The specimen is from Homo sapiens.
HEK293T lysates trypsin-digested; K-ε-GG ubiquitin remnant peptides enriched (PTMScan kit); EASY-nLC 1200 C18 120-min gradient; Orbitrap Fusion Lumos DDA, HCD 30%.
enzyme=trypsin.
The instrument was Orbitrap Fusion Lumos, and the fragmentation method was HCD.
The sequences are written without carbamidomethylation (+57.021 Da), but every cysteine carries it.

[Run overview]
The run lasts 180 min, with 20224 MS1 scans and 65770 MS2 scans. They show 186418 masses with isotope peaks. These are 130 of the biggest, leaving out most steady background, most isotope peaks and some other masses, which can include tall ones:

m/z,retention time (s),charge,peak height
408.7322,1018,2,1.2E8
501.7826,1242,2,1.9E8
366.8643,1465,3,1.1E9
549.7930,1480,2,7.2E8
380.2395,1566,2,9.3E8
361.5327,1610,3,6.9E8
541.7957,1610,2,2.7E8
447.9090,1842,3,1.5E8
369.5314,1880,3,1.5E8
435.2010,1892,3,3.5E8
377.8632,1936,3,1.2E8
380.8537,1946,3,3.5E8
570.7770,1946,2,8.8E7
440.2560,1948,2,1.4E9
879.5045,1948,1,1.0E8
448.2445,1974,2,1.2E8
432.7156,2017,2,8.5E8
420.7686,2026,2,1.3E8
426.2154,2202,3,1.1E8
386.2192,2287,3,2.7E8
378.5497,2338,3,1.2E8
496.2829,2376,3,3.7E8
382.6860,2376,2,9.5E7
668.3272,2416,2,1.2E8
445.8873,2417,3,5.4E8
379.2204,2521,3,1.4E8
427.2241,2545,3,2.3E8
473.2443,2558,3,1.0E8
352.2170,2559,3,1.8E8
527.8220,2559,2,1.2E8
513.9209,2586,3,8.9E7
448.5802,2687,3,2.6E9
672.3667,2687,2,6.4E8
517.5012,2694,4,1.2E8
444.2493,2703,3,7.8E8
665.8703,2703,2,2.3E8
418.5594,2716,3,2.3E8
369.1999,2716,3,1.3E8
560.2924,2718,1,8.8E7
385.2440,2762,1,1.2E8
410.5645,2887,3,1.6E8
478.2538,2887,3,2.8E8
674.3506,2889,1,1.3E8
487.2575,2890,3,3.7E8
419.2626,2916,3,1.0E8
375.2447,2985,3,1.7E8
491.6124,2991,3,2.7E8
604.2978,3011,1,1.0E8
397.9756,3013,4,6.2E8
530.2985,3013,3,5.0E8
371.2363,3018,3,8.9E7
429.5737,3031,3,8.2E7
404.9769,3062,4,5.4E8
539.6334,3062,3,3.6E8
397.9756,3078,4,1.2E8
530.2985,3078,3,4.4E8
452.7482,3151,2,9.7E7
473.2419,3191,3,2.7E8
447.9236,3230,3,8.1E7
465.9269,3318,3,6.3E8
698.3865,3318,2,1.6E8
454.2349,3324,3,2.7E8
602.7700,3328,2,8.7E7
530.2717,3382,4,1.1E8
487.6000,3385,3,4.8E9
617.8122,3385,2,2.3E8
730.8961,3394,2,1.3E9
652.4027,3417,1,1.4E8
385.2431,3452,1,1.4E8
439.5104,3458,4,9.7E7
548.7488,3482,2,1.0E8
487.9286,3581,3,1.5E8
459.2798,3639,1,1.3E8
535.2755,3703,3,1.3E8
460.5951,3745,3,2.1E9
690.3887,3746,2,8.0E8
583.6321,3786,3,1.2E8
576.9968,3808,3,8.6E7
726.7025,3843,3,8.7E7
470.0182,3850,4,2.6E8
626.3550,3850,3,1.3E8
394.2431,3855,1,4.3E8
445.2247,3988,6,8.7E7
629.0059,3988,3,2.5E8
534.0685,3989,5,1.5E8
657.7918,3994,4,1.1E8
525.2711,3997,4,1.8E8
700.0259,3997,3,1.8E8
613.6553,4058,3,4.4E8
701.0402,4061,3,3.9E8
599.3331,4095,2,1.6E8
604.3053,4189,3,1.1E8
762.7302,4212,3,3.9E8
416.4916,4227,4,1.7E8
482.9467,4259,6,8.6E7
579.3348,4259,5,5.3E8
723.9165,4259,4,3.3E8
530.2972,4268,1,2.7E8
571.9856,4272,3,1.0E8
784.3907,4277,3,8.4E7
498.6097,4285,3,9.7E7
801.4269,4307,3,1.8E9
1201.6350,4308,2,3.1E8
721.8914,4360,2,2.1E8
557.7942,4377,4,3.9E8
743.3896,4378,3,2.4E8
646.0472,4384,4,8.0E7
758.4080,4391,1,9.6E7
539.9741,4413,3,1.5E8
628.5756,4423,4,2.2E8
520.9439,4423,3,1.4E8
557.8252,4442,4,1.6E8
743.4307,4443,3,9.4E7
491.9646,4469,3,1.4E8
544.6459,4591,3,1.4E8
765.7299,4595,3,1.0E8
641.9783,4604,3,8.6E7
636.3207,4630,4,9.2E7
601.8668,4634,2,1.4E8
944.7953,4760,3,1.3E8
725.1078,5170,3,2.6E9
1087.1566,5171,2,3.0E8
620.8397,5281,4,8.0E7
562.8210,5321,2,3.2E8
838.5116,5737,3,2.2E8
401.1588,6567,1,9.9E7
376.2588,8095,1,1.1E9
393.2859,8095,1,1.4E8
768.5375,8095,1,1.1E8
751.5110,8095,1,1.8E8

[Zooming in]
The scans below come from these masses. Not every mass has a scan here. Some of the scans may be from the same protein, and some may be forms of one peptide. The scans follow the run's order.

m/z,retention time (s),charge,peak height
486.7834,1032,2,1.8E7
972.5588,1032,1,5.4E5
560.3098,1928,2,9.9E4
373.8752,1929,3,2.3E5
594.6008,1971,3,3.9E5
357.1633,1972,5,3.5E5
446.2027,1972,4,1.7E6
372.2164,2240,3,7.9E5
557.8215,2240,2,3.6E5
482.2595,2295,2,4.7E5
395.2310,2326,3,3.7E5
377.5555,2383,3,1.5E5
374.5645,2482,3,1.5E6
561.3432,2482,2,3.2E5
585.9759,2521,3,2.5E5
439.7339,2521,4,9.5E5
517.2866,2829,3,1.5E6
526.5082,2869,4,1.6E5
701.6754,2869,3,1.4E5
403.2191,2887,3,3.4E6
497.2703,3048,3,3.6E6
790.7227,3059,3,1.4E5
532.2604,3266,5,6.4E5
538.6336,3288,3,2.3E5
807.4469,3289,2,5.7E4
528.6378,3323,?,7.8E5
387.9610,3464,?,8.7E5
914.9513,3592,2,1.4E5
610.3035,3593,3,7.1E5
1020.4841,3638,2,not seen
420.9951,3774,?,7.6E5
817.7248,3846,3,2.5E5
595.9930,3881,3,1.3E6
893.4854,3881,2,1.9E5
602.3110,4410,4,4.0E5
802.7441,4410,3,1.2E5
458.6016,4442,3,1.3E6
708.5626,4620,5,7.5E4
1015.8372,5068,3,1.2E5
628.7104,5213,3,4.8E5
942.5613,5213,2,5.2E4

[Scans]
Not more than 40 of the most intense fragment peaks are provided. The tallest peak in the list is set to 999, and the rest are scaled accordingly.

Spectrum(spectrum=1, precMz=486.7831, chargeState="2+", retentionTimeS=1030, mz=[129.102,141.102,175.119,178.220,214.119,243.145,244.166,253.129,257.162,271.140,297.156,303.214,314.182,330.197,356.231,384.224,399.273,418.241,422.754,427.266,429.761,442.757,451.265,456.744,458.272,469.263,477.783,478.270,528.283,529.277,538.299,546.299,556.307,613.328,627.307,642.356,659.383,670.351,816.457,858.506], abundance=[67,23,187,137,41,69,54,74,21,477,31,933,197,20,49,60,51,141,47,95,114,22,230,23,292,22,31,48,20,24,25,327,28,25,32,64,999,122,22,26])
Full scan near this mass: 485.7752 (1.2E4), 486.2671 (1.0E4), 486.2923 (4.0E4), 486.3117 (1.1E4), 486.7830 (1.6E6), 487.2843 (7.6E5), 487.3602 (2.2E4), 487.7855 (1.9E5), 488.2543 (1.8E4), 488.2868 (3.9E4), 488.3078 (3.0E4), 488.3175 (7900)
Peak annotations:
175.119  y1
243.145  b2
257.162  y2-17
297.156  b3-17
314.182  b3
330.197  y6^2
399.273  a4
427.266  b4
429.761  y8^2
478.270  parent-17^2
528.283  y5-18
529.277  y5-17
546.299  y5
642.356  y6-17
659.383  y6
Sequences that fit:
- NKALANSVR, probability 95%

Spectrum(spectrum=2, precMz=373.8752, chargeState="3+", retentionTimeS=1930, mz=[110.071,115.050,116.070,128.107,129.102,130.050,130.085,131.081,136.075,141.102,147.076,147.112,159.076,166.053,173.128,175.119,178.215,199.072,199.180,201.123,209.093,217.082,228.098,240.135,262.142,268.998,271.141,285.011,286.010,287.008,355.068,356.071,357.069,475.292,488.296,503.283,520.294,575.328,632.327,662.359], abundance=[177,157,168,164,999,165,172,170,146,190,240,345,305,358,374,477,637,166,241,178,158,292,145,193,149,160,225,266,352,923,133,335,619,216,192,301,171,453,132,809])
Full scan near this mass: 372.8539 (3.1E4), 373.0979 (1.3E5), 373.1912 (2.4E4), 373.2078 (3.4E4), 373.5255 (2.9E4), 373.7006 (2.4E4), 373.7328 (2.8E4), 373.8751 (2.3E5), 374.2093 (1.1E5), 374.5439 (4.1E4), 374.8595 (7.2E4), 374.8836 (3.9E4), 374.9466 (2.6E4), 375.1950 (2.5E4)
Peak annotations:
173.128  a2
175.119  y1
201.123  b2
240.135  b3-18
488.296  y3
575.328  y4
632.327  b7
662.359  y5
Sequences that fit:
- VTGSLSSAK(gg)R, probability 99%

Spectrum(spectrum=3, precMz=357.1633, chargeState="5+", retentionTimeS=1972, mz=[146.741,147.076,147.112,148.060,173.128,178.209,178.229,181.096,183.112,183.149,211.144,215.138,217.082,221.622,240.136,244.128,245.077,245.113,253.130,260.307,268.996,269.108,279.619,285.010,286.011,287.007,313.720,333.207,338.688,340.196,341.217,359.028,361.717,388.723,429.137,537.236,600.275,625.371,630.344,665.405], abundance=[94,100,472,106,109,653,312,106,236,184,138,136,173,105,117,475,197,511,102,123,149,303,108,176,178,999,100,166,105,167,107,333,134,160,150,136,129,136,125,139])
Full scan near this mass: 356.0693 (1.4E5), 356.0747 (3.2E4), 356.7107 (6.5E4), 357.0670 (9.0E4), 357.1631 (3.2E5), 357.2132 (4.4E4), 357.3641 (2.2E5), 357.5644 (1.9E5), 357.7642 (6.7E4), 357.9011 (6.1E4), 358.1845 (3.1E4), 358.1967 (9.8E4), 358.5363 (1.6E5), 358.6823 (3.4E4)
Peak annotations:
147.112  y1
269.108  b2
361.717  y5^2
429.137  b3
625.371  y4
Sequences that fit:
- MHCCDEVQPK(gg)HVK, probability 85%
- anything else, probability 15%

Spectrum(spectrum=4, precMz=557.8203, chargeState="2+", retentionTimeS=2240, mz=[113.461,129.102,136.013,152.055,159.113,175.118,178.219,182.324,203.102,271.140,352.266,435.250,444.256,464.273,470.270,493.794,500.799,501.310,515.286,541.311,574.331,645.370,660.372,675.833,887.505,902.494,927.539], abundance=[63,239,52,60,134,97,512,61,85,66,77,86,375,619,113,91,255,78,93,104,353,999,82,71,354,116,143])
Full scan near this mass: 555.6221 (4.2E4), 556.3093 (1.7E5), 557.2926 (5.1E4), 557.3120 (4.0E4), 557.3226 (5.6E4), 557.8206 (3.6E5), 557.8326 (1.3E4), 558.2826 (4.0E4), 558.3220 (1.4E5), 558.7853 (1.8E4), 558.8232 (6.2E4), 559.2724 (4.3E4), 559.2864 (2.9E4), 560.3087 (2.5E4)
Peak annotations:
175.118  y1
435.250  b8^2
444.256  y7^2
470.270  b4
493.794  y8^2
541.311  b5
574.331  y5
645.370  y6
887.505  y7
Sequences that fit:
- AGVK(gg)ATLNAR, probability 99%

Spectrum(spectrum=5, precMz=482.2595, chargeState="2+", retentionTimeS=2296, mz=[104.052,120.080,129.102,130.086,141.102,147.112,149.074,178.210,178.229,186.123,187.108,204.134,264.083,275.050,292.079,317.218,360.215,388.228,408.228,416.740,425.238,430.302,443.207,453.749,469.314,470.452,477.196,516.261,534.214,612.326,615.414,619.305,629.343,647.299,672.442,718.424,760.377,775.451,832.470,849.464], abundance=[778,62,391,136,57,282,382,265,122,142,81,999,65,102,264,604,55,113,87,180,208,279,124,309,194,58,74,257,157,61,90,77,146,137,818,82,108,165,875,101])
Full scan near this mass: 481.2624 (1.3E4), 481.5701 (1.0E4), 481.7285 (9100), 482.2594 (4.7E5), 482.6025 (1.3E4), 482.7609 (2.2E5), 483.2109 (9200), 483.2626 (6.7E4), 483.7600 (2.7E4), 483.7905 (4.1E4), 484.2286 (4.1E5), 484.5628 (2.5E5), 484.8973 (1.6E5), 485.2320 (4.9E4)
Peak annotations:
104.052  immonium M
129.102  y1-18
130.086  y1-17
147.112  y1
186.123  y2-18
187.108  y2-17
204.134  y2
264.083  a2
292.079  b2
317.218  y3
408.228  y6-17^2
416.740  y6^2
430.302  y4
469.314  int. K(gg)IL
516.261  int. CK(gg)I
534.214  b3
619.305  a4
629.343  int. CK(gg)IL
647.299  b4
672.442  y5
760.377  b5
832.470  y6
Sequences that fit:
- MCK(gg)ILGK, probability 99%

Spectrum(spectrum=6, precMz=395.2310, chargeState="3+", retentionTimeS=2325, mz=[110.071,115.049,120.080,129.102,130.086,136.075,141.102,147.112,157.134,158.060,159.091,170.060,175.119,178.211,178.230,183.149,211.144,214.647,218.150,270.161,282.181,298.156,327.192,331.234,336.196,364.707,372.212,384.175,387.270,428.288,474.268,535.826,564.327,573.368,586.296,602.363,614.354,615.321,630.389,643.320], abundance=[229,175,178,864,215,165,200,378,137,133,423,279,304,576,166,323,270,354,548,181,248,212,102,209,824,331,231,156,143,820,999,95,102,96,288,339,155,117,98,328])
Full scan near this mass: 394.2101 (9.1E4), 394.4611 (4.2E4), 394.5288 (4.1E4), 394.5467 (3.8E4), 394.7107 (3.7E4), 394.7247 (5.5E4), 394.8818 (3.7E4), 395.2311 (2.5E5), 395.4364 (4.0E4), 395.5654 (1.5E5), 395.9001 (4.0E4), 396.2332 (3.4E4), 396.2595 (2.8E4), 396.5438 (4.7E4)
Peak annotations:
129.102  y1-18
130.086  y1-17
147.112  y1
214.647  y4^2
218.150  y2
282.181  int. PLA
331.234  y3
428.288  y4
615.321  a4
643.320  b4
Sequences that fit:
- DRK(gg)EIPLAK, probability 85%
- anything else, probability 15%

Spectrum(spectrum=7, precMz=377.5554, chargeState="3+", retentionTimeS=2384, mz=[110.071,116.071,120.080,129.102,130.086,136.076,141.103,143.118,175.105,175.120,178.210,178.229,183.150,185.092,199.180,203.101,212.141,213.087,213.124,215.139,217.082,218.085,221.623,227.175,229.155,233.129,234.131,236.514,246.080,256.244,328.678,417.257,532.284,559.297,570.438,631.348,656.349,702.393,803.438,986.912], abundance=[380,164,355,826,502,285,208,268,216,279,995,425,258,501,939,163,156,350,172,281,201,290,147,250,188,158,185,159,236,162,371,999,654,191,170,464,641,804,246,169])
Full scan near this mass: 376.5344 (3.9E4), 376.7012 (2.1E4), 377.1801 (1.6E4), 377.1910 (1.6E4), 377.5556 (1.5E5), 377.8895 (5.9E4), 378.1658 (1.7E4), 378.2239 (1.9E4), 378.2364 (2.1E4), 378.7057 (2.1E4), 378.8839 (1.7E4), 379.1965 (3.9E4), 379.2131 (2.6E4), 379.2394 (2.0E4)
Peak annotations:
175.120  y1
199.180  a2
227.175  b2
417.257  y2
532.284  y3
631.348  y4
702.393  y5
803.438  y6
Sequences that fit:
- IITTAVDK(gg)R, probability 99%

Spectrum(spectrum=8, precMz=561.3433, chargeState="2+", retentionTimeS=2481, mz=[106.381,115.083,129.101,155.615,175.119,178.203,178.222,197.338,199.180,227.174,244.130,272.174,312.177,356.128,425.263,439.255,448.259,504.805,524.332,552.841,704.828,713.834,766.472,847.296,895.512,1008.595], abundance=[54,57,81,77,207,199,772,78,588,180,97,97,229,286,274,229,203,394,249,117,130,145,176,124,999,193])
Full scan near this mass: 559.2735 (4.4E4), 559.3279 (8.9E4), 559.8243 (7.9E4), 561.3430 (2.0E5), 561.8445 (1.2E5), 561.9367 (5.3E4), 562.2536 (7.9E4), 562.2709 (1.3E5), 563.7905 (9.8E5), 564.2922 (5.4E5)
Peak annotations:
175.119  y1
199.180  a2
227.174  b2
312.177  y2
425.263  y3
439.255  y6-18^2
448.259  y6^2
504.805  y7^2
524.332  y4
766.472  y5
895.512  y6
1008.595  y7
Sequences that fit:
- IIEK(gg)VIHR, probability 99%

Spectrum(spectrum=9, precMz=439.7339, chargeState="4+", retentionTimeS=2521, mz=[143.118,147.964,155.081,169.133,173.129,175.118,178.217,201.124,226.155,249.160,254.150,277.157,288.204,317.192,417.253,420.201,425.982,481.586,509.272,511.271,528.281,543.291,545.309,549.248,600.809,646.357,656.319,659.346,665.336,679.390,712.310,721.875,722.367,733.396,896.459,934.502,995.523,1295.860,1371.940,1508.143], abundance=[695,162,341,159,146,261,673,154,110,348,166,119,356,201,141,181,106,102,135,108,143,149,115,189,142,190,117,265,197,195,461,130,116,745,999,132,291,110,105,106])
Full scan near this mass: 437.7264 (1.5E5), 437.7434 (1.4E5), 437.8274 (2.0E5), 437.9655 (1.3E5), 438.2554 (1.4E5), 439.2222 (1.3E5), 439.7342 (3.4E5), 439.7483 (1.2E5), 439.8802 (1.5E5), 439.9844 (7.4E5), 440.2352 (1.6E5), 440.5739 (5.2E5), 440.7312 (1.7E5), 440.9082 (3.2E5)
Peak annotations:
175.118  y1
288.204  y2
417.253  y3
481.586  y11^3
528.281  y4-17
545.309  y4
600.809  y9^2
656.319  y10-18^2
659.346  y5
665.336  y10^2
721.875  y11^2
934.502  y7
Sequences that fit:
- AK(gg)LEEHFKNQELR, probability 99%

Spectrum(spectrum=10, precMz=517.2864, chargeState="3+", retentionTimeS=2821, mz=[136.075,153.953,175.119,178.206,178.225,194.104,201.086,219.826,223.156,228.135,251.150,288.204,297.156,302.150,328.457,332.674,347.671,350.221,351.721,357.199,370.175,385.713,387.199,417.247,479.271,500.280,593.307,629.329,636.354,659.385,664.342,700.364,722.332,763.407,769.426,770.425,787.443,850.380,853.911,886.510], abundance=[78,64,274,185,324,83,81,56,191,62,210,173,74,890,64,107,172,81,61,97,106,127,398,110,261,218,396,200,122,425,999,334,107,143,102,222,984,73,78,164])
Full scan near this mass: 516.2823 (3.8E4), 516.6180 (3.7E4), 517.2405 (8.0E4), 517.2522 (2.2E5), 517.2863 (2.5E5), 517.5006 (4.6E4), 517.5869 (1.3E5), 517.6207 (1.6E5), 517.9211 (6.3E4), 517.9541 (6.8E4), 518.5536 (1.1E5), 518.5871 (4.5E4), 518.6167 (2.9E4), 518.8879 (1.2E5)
Peak annotations:
175.119  y1
223.156  a2
228.135  int. VQ
251.150  b2
288.204  y2
297.156  b5^2
332.674  b6^2
350.221  b3
385.713  y5-17^2
417.247  y3
479.271  y7^2
593.307  b5
659.385  y4
664.342  b6
763.407  b7
769.426  y5-18
770.425  y5-17
787.443  y5
886.510  y6
Sequences that fit:
- HIVENAVQK(gg)ELR, probability 99%

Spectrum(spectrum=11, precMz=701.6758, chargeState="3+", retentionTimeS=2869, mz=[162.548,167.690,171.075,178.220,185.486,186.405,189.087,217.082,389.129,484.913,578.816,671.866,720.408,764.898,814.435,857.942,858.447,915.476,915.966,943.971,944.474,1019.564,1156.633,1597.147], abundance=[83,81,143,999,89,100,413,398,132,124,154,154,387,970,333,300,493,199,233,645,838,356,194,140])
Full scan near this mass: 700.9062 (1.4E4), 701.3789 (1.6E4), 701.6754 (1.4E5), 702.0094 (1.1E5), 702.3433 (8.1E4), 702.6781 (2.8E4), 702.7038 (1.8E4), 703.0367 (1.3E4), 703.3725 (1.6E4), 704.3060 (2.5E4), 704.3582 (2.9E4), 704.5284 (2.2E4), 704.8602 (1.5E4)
Peak annotations:
189.087  a2
217.082  b2
389.129  b4
578.816  y9^2
671.866  y11^2
720.408  y6
764.898  y13^2
814.435  y14^2
857.942  y15^2
858.447  y15^2 M+1
943.971  y17^2
944.474  y17^2 M+1
1019.564  y8
1156.633  y9
Sequences that fit:
- SEGDSVGESVHGK(gg)PSVVYR, probability 99%

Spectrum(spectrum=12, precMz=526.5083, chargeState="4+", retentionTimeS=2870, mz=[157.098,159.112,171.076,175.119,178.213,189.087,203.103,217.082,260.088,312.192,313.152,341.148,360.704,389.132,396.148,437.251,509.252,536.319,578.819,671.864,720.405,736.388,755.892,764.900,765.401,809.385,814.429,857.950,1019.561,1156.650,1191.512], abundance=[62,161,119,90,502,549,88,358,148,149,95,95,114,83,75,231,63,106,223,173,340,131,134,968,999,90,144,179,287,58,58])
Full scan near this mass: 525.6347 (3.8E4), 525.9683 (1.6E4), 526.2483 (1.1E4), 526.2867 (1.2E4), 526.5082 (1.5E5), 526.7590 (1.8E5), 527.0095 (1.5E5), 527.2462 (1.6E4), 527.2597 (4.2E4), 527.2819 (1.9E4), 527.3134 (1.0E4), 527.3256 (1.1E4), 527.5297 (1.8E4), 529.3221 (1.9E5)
The same neutral mass as scan 11, at another charge and at about the same time. Shared peaks include scan 11's b4, y6, y8, y9^2, y11^2, y13^2, y14^2 and y15^2.
Peak annotations:
157.098  int. VG
175.119  y1
189.087  a2
217.082  b2
260.088  int. GDS
360.704  y6^2
389.132  b4
437.251  y3
536.319  y4
578.819  y9^2
671.864  y11^2
720.405  y6
736.388  y12^2
755.892  y13-18^2
764.900  y13^2
765.401  y13^2 M+1
814.429  y14^2
857.950  y15^2
1019.561  y8
Sequences that fit:
- SEGDSVGESVHGK(gg)PSVVYR, probability 99%

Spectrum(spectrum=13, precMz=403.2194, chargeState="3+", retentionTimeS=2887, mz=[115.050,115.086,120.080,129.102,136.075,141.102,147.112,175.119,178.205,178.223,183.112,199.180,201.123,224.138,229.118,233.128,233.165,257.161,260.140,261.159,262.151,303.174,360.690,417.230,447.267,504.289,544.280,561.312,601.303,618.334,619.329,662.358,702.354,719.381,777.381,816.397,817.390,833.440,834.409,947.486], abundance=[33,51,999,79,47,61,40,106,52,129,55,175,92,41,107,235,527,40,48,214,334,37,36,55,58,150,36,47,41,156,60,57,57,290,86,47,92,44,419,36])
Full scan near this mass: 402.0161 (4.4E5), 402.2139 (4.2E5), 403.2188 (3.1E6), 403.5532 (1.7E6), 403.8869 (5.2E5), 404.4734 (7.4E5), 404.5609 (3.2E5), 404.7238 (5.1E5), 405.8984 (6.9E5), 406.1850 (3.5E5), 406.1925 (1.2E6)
Peak annotations:
120.080  immonium F
175.119  y1
201.123  int. LD-28
229.118  int. LD
233.165  a2
261.159  b2
262.151  y2
504.289  y3
601.303  y4-17
618.334  y4
702.354  y5-17
719.381  y5
816.397  y6-18
817.390  y6-17
834.409  y6
947.486  y7
Sequences that fit:
- FLLDTNK(gg)SR, probability 99%

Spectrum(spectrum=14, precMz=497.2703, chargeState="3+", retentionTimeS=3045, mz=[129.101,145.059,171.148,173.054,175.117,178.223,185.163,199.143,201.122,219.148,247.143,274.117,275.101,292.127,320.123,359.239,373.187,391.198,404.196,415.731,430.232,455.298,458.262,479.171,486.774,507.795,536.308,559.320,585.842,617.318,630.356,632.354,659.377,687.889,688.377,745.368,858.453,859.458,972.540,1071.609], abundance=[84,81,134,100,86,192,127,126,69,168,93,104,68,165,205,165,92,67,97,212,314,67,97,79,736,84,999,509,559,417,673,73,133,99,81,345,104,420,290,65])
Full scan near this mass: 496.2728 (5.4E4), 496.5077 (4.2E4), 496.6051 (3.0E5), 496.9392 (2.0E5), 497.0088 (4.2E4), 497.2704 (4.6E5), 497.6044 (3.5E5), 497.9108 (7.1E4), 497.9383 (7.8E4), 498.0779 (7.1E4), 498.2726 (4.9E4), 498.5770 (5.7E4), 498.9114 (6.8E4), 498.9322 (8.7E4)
Peak annotations:
175.117  y1
359.239  y3
373.187  b5^2
559.320  y5
630.356  y6
745.368  b5
858.453  b6
859.458  b6 M+1
Sequences that fit:
- K(gg)KVCDIAAELAR isolated at M+2, probability 30%
- KK(gg)VCDIAAELAR isolated at M+2, probability 15%
- anything else, probability 55%
Positional isomers that this scan does not fully resolve.

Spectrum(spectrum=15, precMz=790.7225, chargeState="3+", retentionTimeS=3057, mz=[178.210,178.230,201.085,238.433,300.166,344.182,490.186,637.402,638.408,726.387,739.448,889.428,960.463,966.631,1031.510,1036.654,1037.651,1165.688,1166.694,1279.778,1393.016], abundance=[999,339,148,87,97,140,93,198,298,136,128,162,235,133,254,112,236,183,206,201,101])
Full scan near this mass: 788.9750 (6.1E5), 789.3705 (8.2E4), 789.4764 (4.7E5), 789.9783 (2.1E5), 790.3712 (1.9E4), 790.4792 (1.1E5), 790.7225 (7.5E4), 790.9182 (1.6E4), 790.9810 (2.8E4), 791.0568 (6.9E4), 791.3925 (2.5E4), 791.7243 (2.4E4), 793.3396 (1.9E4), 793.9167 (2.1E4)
Peak annotations:
201.085  b2
889.428  y8
960.463  y9
1031.510  y10
Sequences that fit:
- AEAEK(gg)QLQQAQAAGAEQEVEK, probability 60%
- anything else, probability 40%

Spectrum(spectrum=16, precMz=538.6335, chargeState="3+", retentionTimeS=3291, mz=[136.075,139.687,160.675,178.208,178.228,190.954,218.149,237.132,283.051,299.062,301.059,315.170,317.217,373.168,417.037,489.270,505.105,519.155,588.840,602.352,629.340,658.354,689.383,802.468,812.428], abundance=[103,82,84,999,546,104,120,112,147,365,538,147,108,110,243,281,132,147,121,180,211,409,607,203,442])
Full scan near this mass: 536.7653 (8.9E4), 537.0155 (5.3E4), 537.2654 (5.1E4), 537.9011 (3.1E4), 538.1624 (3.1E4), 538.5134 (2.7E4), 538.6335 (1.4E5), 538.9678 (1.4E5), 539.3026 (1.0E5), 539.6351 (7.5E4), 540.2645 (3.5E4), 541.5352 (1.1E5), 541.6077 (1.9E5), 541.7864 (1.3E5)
Peak annotations:
218.149  y2
317.217  y3
489.270  y5
602.352  y6
658.354  b5
689.383  y7
802.468  y8
812.428  b7
Sequences that fit:
- IK(gg)STNPGISIGDVAK, probability 99%

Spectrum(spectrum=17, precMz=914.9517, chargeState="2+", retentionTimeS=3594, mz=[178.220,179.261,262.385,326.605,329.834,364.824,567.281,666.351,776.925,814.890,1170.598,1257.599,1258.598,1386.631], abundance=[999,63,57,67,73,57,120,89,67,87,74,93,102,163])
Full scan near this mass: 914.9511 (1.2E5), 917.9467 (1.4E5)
Peak annotations:
567.281  y4
666.351  y5
814.890  y12^2
1257.599  y10
1258.598  y10 M+1
1386.631  y11
Sequences that fit:
- ISK(gg)ESEDFIVEQYK, probability 90%

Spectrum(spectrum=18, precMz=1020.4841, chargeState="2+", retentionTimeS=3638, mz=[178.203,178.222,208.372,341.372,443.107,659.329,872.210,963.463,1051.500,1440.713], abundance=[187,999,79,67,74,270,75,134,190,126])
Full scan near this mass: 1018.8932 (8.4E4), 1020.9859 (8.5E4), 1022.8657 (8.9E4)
Peak annotations:
659.329  y5
1051.500  y8
1440.713  y10
Sequences that fit:
- DVEQQFK(gg)YTQPNICR, probability 60%
- anything else, probability 40%

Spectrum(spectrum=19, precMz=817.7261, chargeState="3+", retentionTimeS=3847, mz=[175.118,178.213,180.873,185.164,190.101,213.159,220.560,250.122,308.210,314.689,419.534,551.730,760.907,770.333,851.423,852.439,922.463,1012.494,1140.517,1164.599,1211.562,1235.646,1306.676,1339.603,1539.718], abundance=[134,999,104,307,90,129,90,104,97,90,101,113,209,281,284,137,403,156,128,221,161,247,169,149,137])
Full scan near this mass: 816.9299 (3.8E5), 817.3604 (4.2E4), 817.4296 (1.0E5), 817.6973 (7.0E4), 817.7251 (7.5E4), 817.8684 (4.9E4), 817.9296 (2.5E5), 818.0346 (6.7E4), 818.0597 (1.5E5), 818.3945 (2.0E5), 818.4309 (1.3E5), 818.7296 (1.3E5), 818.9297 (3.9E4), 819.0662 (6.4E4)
Peak annotations:
175.118  y1
185.164  a2
213.159  b2
770.333  y6
1140.517  y8
1211.562  y9
1339.603  y10
1539.718  y12
Sequences that fit:
- VLYTCFQSIQAQK(gg)SSEYER, probability 90%

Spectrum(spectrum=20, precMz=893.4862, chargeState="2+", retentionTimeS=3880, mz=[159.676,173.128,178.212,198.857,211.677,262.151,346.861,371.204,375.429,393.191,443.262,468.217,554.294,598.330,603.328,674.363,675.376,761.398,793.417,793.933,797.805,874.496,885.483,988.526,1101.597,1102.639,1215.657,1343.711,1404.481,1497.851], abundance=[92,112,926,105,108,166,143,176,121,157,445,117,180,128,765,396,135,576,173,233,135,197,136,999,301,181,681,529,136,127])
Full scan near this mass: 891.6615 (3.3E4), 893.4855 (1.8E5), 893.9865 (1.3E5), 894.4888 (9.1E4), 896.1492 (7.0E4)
Peak annotations:
173.128  a2
262.151  y2
371.204  int. K(gg)Q
393.191  y3
443.262  b3
554.294  b4-17
598.330  int. LK(gg)QN
603.328  y5
674.363  y6
761.398  y7
988.526  y9
1101.597  y10
1215.657  y11
1343.711  y12
Sequences that fit:
- SLK(gg)QNINLSAPIMSR, probability 99%

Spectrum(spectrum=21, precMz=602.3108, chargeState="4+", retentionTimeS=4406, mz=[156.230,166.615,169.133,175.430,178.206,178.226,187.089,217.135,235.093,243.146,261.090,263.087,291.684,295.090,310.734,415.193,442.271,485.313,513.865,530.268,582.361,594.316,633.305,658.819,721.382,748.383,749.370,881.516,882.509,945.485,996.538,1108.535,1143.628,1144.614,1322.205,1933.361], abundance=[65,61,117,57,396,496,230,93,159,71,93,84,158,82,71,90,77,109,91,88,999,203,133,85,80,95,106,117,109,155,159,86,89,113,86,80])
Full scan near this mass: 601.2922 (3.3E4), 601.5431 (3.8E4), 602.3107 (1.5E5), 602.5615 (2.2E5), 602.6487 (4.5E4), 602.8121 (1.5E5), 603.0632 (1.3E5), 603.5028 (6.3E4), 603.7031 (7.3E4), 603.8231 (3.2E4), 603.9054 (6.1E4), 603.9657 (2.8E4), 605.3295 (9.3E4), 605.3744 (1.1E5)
Peak annotations:
235.093  a2
263.087  b2
291.684  y5^2
415.193  int. DGK(gg)
485.313  y4
582.361  y5
881.516  y7
996.538  y8
1143.628  y9
Sequences that fit:
- MMEN(deam)GIKPVYVFDGK(gg)PPQLK, probability 90%

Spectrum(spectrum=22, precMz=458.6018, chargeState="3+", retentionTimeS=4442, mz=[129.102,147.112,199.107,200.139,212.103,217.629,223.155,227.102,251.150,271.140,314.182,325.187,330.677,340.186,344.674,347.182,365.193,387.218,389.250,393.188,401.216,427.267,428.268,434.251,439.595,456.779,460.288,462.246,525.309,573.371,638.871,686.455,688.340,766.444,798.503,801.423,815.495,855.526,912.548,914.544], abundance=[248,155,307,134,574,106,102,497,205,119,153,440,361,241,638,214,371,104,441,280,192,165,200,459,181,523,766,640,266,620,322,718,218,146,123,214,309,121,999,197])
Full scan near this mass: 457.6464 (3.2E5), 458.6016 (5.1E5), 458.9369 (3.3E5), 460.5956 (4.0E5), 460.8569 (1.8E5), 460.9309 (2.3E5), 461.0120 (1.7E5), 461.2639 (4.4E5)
Peak annotations: nothing assigned
Sequences that fit: no confident match

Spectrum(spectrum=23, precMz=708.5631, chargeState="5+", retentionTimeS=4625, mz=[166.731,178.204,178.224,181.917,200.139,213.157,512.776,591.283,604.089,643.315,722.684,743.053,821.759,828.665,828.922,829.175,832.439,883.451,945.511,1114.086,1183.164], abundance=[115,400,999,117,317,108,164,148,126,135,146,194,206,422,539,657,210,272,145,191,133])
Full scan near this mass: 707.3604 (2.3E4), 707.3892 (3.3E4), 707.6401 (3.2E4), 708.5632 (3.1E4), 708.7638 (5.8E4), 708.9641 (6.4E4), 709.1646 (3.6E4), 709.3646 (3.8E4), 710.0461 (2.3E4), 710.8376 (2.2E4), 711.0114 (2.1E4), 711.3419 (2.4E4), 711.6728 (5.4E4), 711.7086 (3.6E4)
Peak annotations:
200.139  a2
591.283  y5
743.053  y18^3
832.439  y7
883.451  y14^2
945.511  y8
1114.086  y18^2
Sequences that fit:
- NLDAVHDITVAYPHNIPQSEK(gg)HLLQGDFPR, probability 60%
- anything else, probability 40%

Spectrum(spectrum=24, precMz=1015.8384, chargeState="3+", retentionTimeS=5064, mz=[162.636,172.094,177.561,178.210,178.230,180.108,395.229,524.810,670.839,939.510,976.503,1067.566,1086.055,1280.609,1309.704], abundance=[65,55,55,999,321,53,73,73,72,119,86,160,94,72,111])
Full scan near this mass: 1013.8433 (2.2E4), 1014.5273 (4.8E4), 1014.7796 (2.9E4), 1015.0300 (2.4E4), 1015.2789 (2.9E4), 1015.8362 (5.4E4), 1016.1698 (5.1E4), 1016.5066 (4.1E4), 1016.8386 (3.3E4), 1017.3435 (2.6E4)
Peak annotations:
395.229  y3
939.510  y9
976.503  y16^2
1067.566  y10
1280.609  b10
1309.704  y11
Sequences that fit:
- FKNEEEVFAWNNEVK(gg)QGLSSSIFTK, probability 70%
- FK(gg)NEEEVFAWNNEVKQGLSSSIFTK, probability 20%
Positional isomers that this scan does not fully resolve.

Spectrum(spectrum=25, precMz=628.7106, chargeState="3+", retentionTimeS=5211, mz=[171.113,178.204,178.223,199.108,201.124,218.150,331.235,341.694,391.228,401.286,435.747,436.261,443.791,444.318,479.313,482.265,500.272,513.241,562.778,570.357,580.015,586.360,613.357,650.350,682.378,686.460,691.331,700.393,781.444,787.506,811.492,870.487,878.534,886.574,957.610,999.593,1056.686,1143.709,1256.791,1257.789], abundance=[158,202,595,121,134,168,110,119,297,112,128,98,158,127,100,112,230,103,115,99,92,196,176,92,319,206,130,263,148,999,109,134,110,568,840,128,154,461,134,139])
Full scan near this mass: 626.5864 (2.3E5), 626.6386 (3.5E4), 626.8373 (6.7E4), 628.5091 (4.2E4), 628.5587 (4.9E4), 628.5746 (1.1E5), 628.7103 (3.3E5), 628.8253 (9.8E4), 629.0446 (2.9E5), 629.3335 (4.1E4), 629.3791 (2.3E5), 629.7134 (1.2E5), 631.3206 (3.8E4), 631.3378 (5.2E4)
Peak annotations:
171.113  int. VA
199.108  int. PT
201.124  y2-17
218.150  y2
331.235  y3
443.791  y7^2
444.318  y4
479.313  y8^2
500.272  int. PTTSL
613.357  int. PTTSLI
686.460  y5
787.506  y6
878.534  y16^2
886.574  y7
957.610  y8
1056.686  y9
1143.709  y10
1256.791  y11
1257.789  y11 M+1
Sequences that fit:
- GAPTTSLISVAVTK(gg)IIAK, probability 99%

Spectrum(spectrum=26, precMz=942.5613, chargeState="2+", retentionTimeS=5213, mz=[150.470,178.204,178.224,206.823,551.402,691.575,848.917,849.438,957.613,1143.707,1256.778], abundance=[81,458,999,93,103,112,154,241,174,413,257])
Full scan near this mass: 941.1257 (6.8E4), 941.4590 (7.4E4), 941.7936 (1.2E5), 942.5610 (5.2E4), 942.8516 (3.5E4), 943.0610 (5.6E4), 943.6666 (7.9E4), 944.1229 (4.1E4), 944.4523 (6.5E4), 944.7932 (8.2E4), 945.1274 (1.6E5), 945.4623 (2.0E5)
Same neutral mass as scan 25, in a different charge state and at about the same time. Shared peaks include that scan's y8, y10 and y11.
Peak annotations:
957.613  y8
1143.707  y10
1256.778  y11
Sequences that fit:
- GAPTTSLISVAVTK(gg)IIAK, probability 50%
- GAPTTSLISVAVTKIIAK(gg), probability 5%
- anything else, probability 45%
Positional isomers that this scan does not fully resolve.

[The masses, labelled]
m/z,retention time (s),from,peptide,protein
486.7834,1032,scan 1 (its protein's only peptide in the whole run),NKALANSVR,GALNT12 (rests on one peptide)
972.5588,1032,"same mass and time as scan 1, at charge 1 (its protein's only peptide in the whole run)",NKALANSVR,GALNT12 (rests on one peptide)
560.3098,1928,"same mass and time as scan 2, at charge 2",VTGSLSSAK(gg)R,FEN1
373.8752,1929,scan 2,VTGSLSSAK(gg)R,FEN1
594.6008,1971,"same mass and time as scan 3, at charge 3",MHCCDEVQPK(gg)HVK,MCM6
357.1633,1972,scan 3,MHCCDEVQPK(gg)HVK,MCM6
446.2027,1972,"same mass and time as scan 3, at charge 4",MHCCDEVQPK(gg)HVK,MCM6
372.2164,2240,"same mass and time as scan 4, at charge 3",AGVK(gg)ATLNAR,MCM6
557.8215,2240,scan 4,AGVK(gg)ATLNAR,MCM6
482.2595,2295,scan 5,MCK(gg)ILGK,IPO5 (or a close relative)
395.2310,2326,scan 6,DRK(gg)EIPLAK,MCM6
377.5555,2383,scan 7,IITTAVDK(gg)R,UCKL1
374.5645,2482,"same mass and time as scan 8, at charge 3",IIEK(gg)VIHR,MCM6
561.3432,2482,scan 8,IIEK(gg)VIHR,MCM6
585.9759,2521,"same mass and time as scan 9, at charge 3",AK(gg)LEEHFKNQELR,IPO5
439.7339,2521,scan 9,AK(gg)LEEHFKNQELR,IPO5
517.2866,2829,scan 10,HIVENAVQK(gg)ELR,IPO5
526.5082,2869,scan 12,SEGDSVGESVHGK(gg)PSVVYR,RER1
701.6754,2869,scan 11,SEGDSVGESVHGK(gg)PSVVYR,RER1
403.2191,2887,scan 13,FLLDTNK(gg)SR,MCM6
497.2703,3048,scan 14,K(gg)KVCDIAAELAR isolated at M+2 (only a guess),"IPO5, if the peptide is right"
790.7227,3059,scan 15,AEAEK(gg)QLQQAQAAGAEQEVEK (uncertain),"FEN1, if the peptide is right"
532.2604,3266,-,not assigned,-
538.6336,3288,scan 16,IK(gg)STNPGISIGDVAK,HMGB3
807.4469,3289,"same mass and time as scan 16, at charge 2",IK(gg)STNPGISIGDVAK,HMGB3
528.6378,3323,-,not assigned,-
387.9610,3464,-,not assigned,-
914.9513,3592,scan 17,ISK(gg)ESEDFIVEQYK,MCM6
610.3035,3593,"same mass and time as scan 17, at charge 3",ISK(gg)ESEDFIVEQYK,MCM6
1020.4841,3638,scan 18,DVEQQFK(gg)YTQPNICR (uncertain),"MCM6, if the peptide is right"
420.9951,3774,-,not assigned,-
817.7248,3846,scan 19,VLYTCFQSIQAQK(gg)SSEYER,BRCC3
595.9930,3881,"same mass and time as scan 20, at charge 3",SLK(gg)QNINLSAPIMSR,MCM6
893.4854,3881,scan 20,SLK(gg)QNINLSAPIMSR,MCM6
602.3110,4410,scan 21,MMEN(deam)GIKPVYVFDGK(gg)PPQLK,FEN1
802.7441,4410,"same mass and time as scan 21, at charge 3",MMEN(deam)GIKPVYVFDGK(gg)PPQLK,FEN1
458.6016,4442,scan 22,not assigned,-
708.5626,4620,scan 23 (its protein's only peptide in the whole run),NLDAVHDITVAYPHNIPQSEK(gg)HLLQGDFPR (uncertain),"LCLAT1, if the peptide is right (rests on one peptide)"
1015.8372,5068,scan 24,FKNEEEVFAWNNEVK(gg)QGLSSSIFTK (site uncertain),ALDH7A1
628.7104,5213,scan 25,GAPTTSLISVAVTK(gg)IIAK,ALDH7A1
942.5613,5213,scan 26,GAPTTSLISVAVTK(gg)IIAK (uncertain),"ALDH7A1, if the peptide is right"

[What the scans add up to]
- Scans 2 and 21: 2 peptides of Flap endonuclease 1 (FEN1, P39748). These scans cover residues 74-93 and 346-355 of its 380 residues. Scan 15 may belong here too.
- Scans 3, 4, 6, 8, 13, 17 and 20: 7 peptides of DNA replication licensing factor MCM6 (MCM6, Q14566). These scans cover residues 100-108, 191-199, 487-496, 515-529, 586-599, 634-646 and 772-779 of its 821 residues. Scan 18 may belong here too.
- Scans 5, 9 and 10: 3 peptides of Importin-5 (IPO5, O00410). These scans cover residues 540-551, 611-617 and 799-811 of its 1097 residues. 1 of the peptides could also come from a close relative. Scan 14 may belong here too.
- Scans 24 and 25: 2 peptides of Alpha-aminoadipic semialdehyde dehydrogenase (ALDH7A1, P49419). These scans cover residues 219-236 and 438-462 of its 539 residues. Scan 26 may belong here too.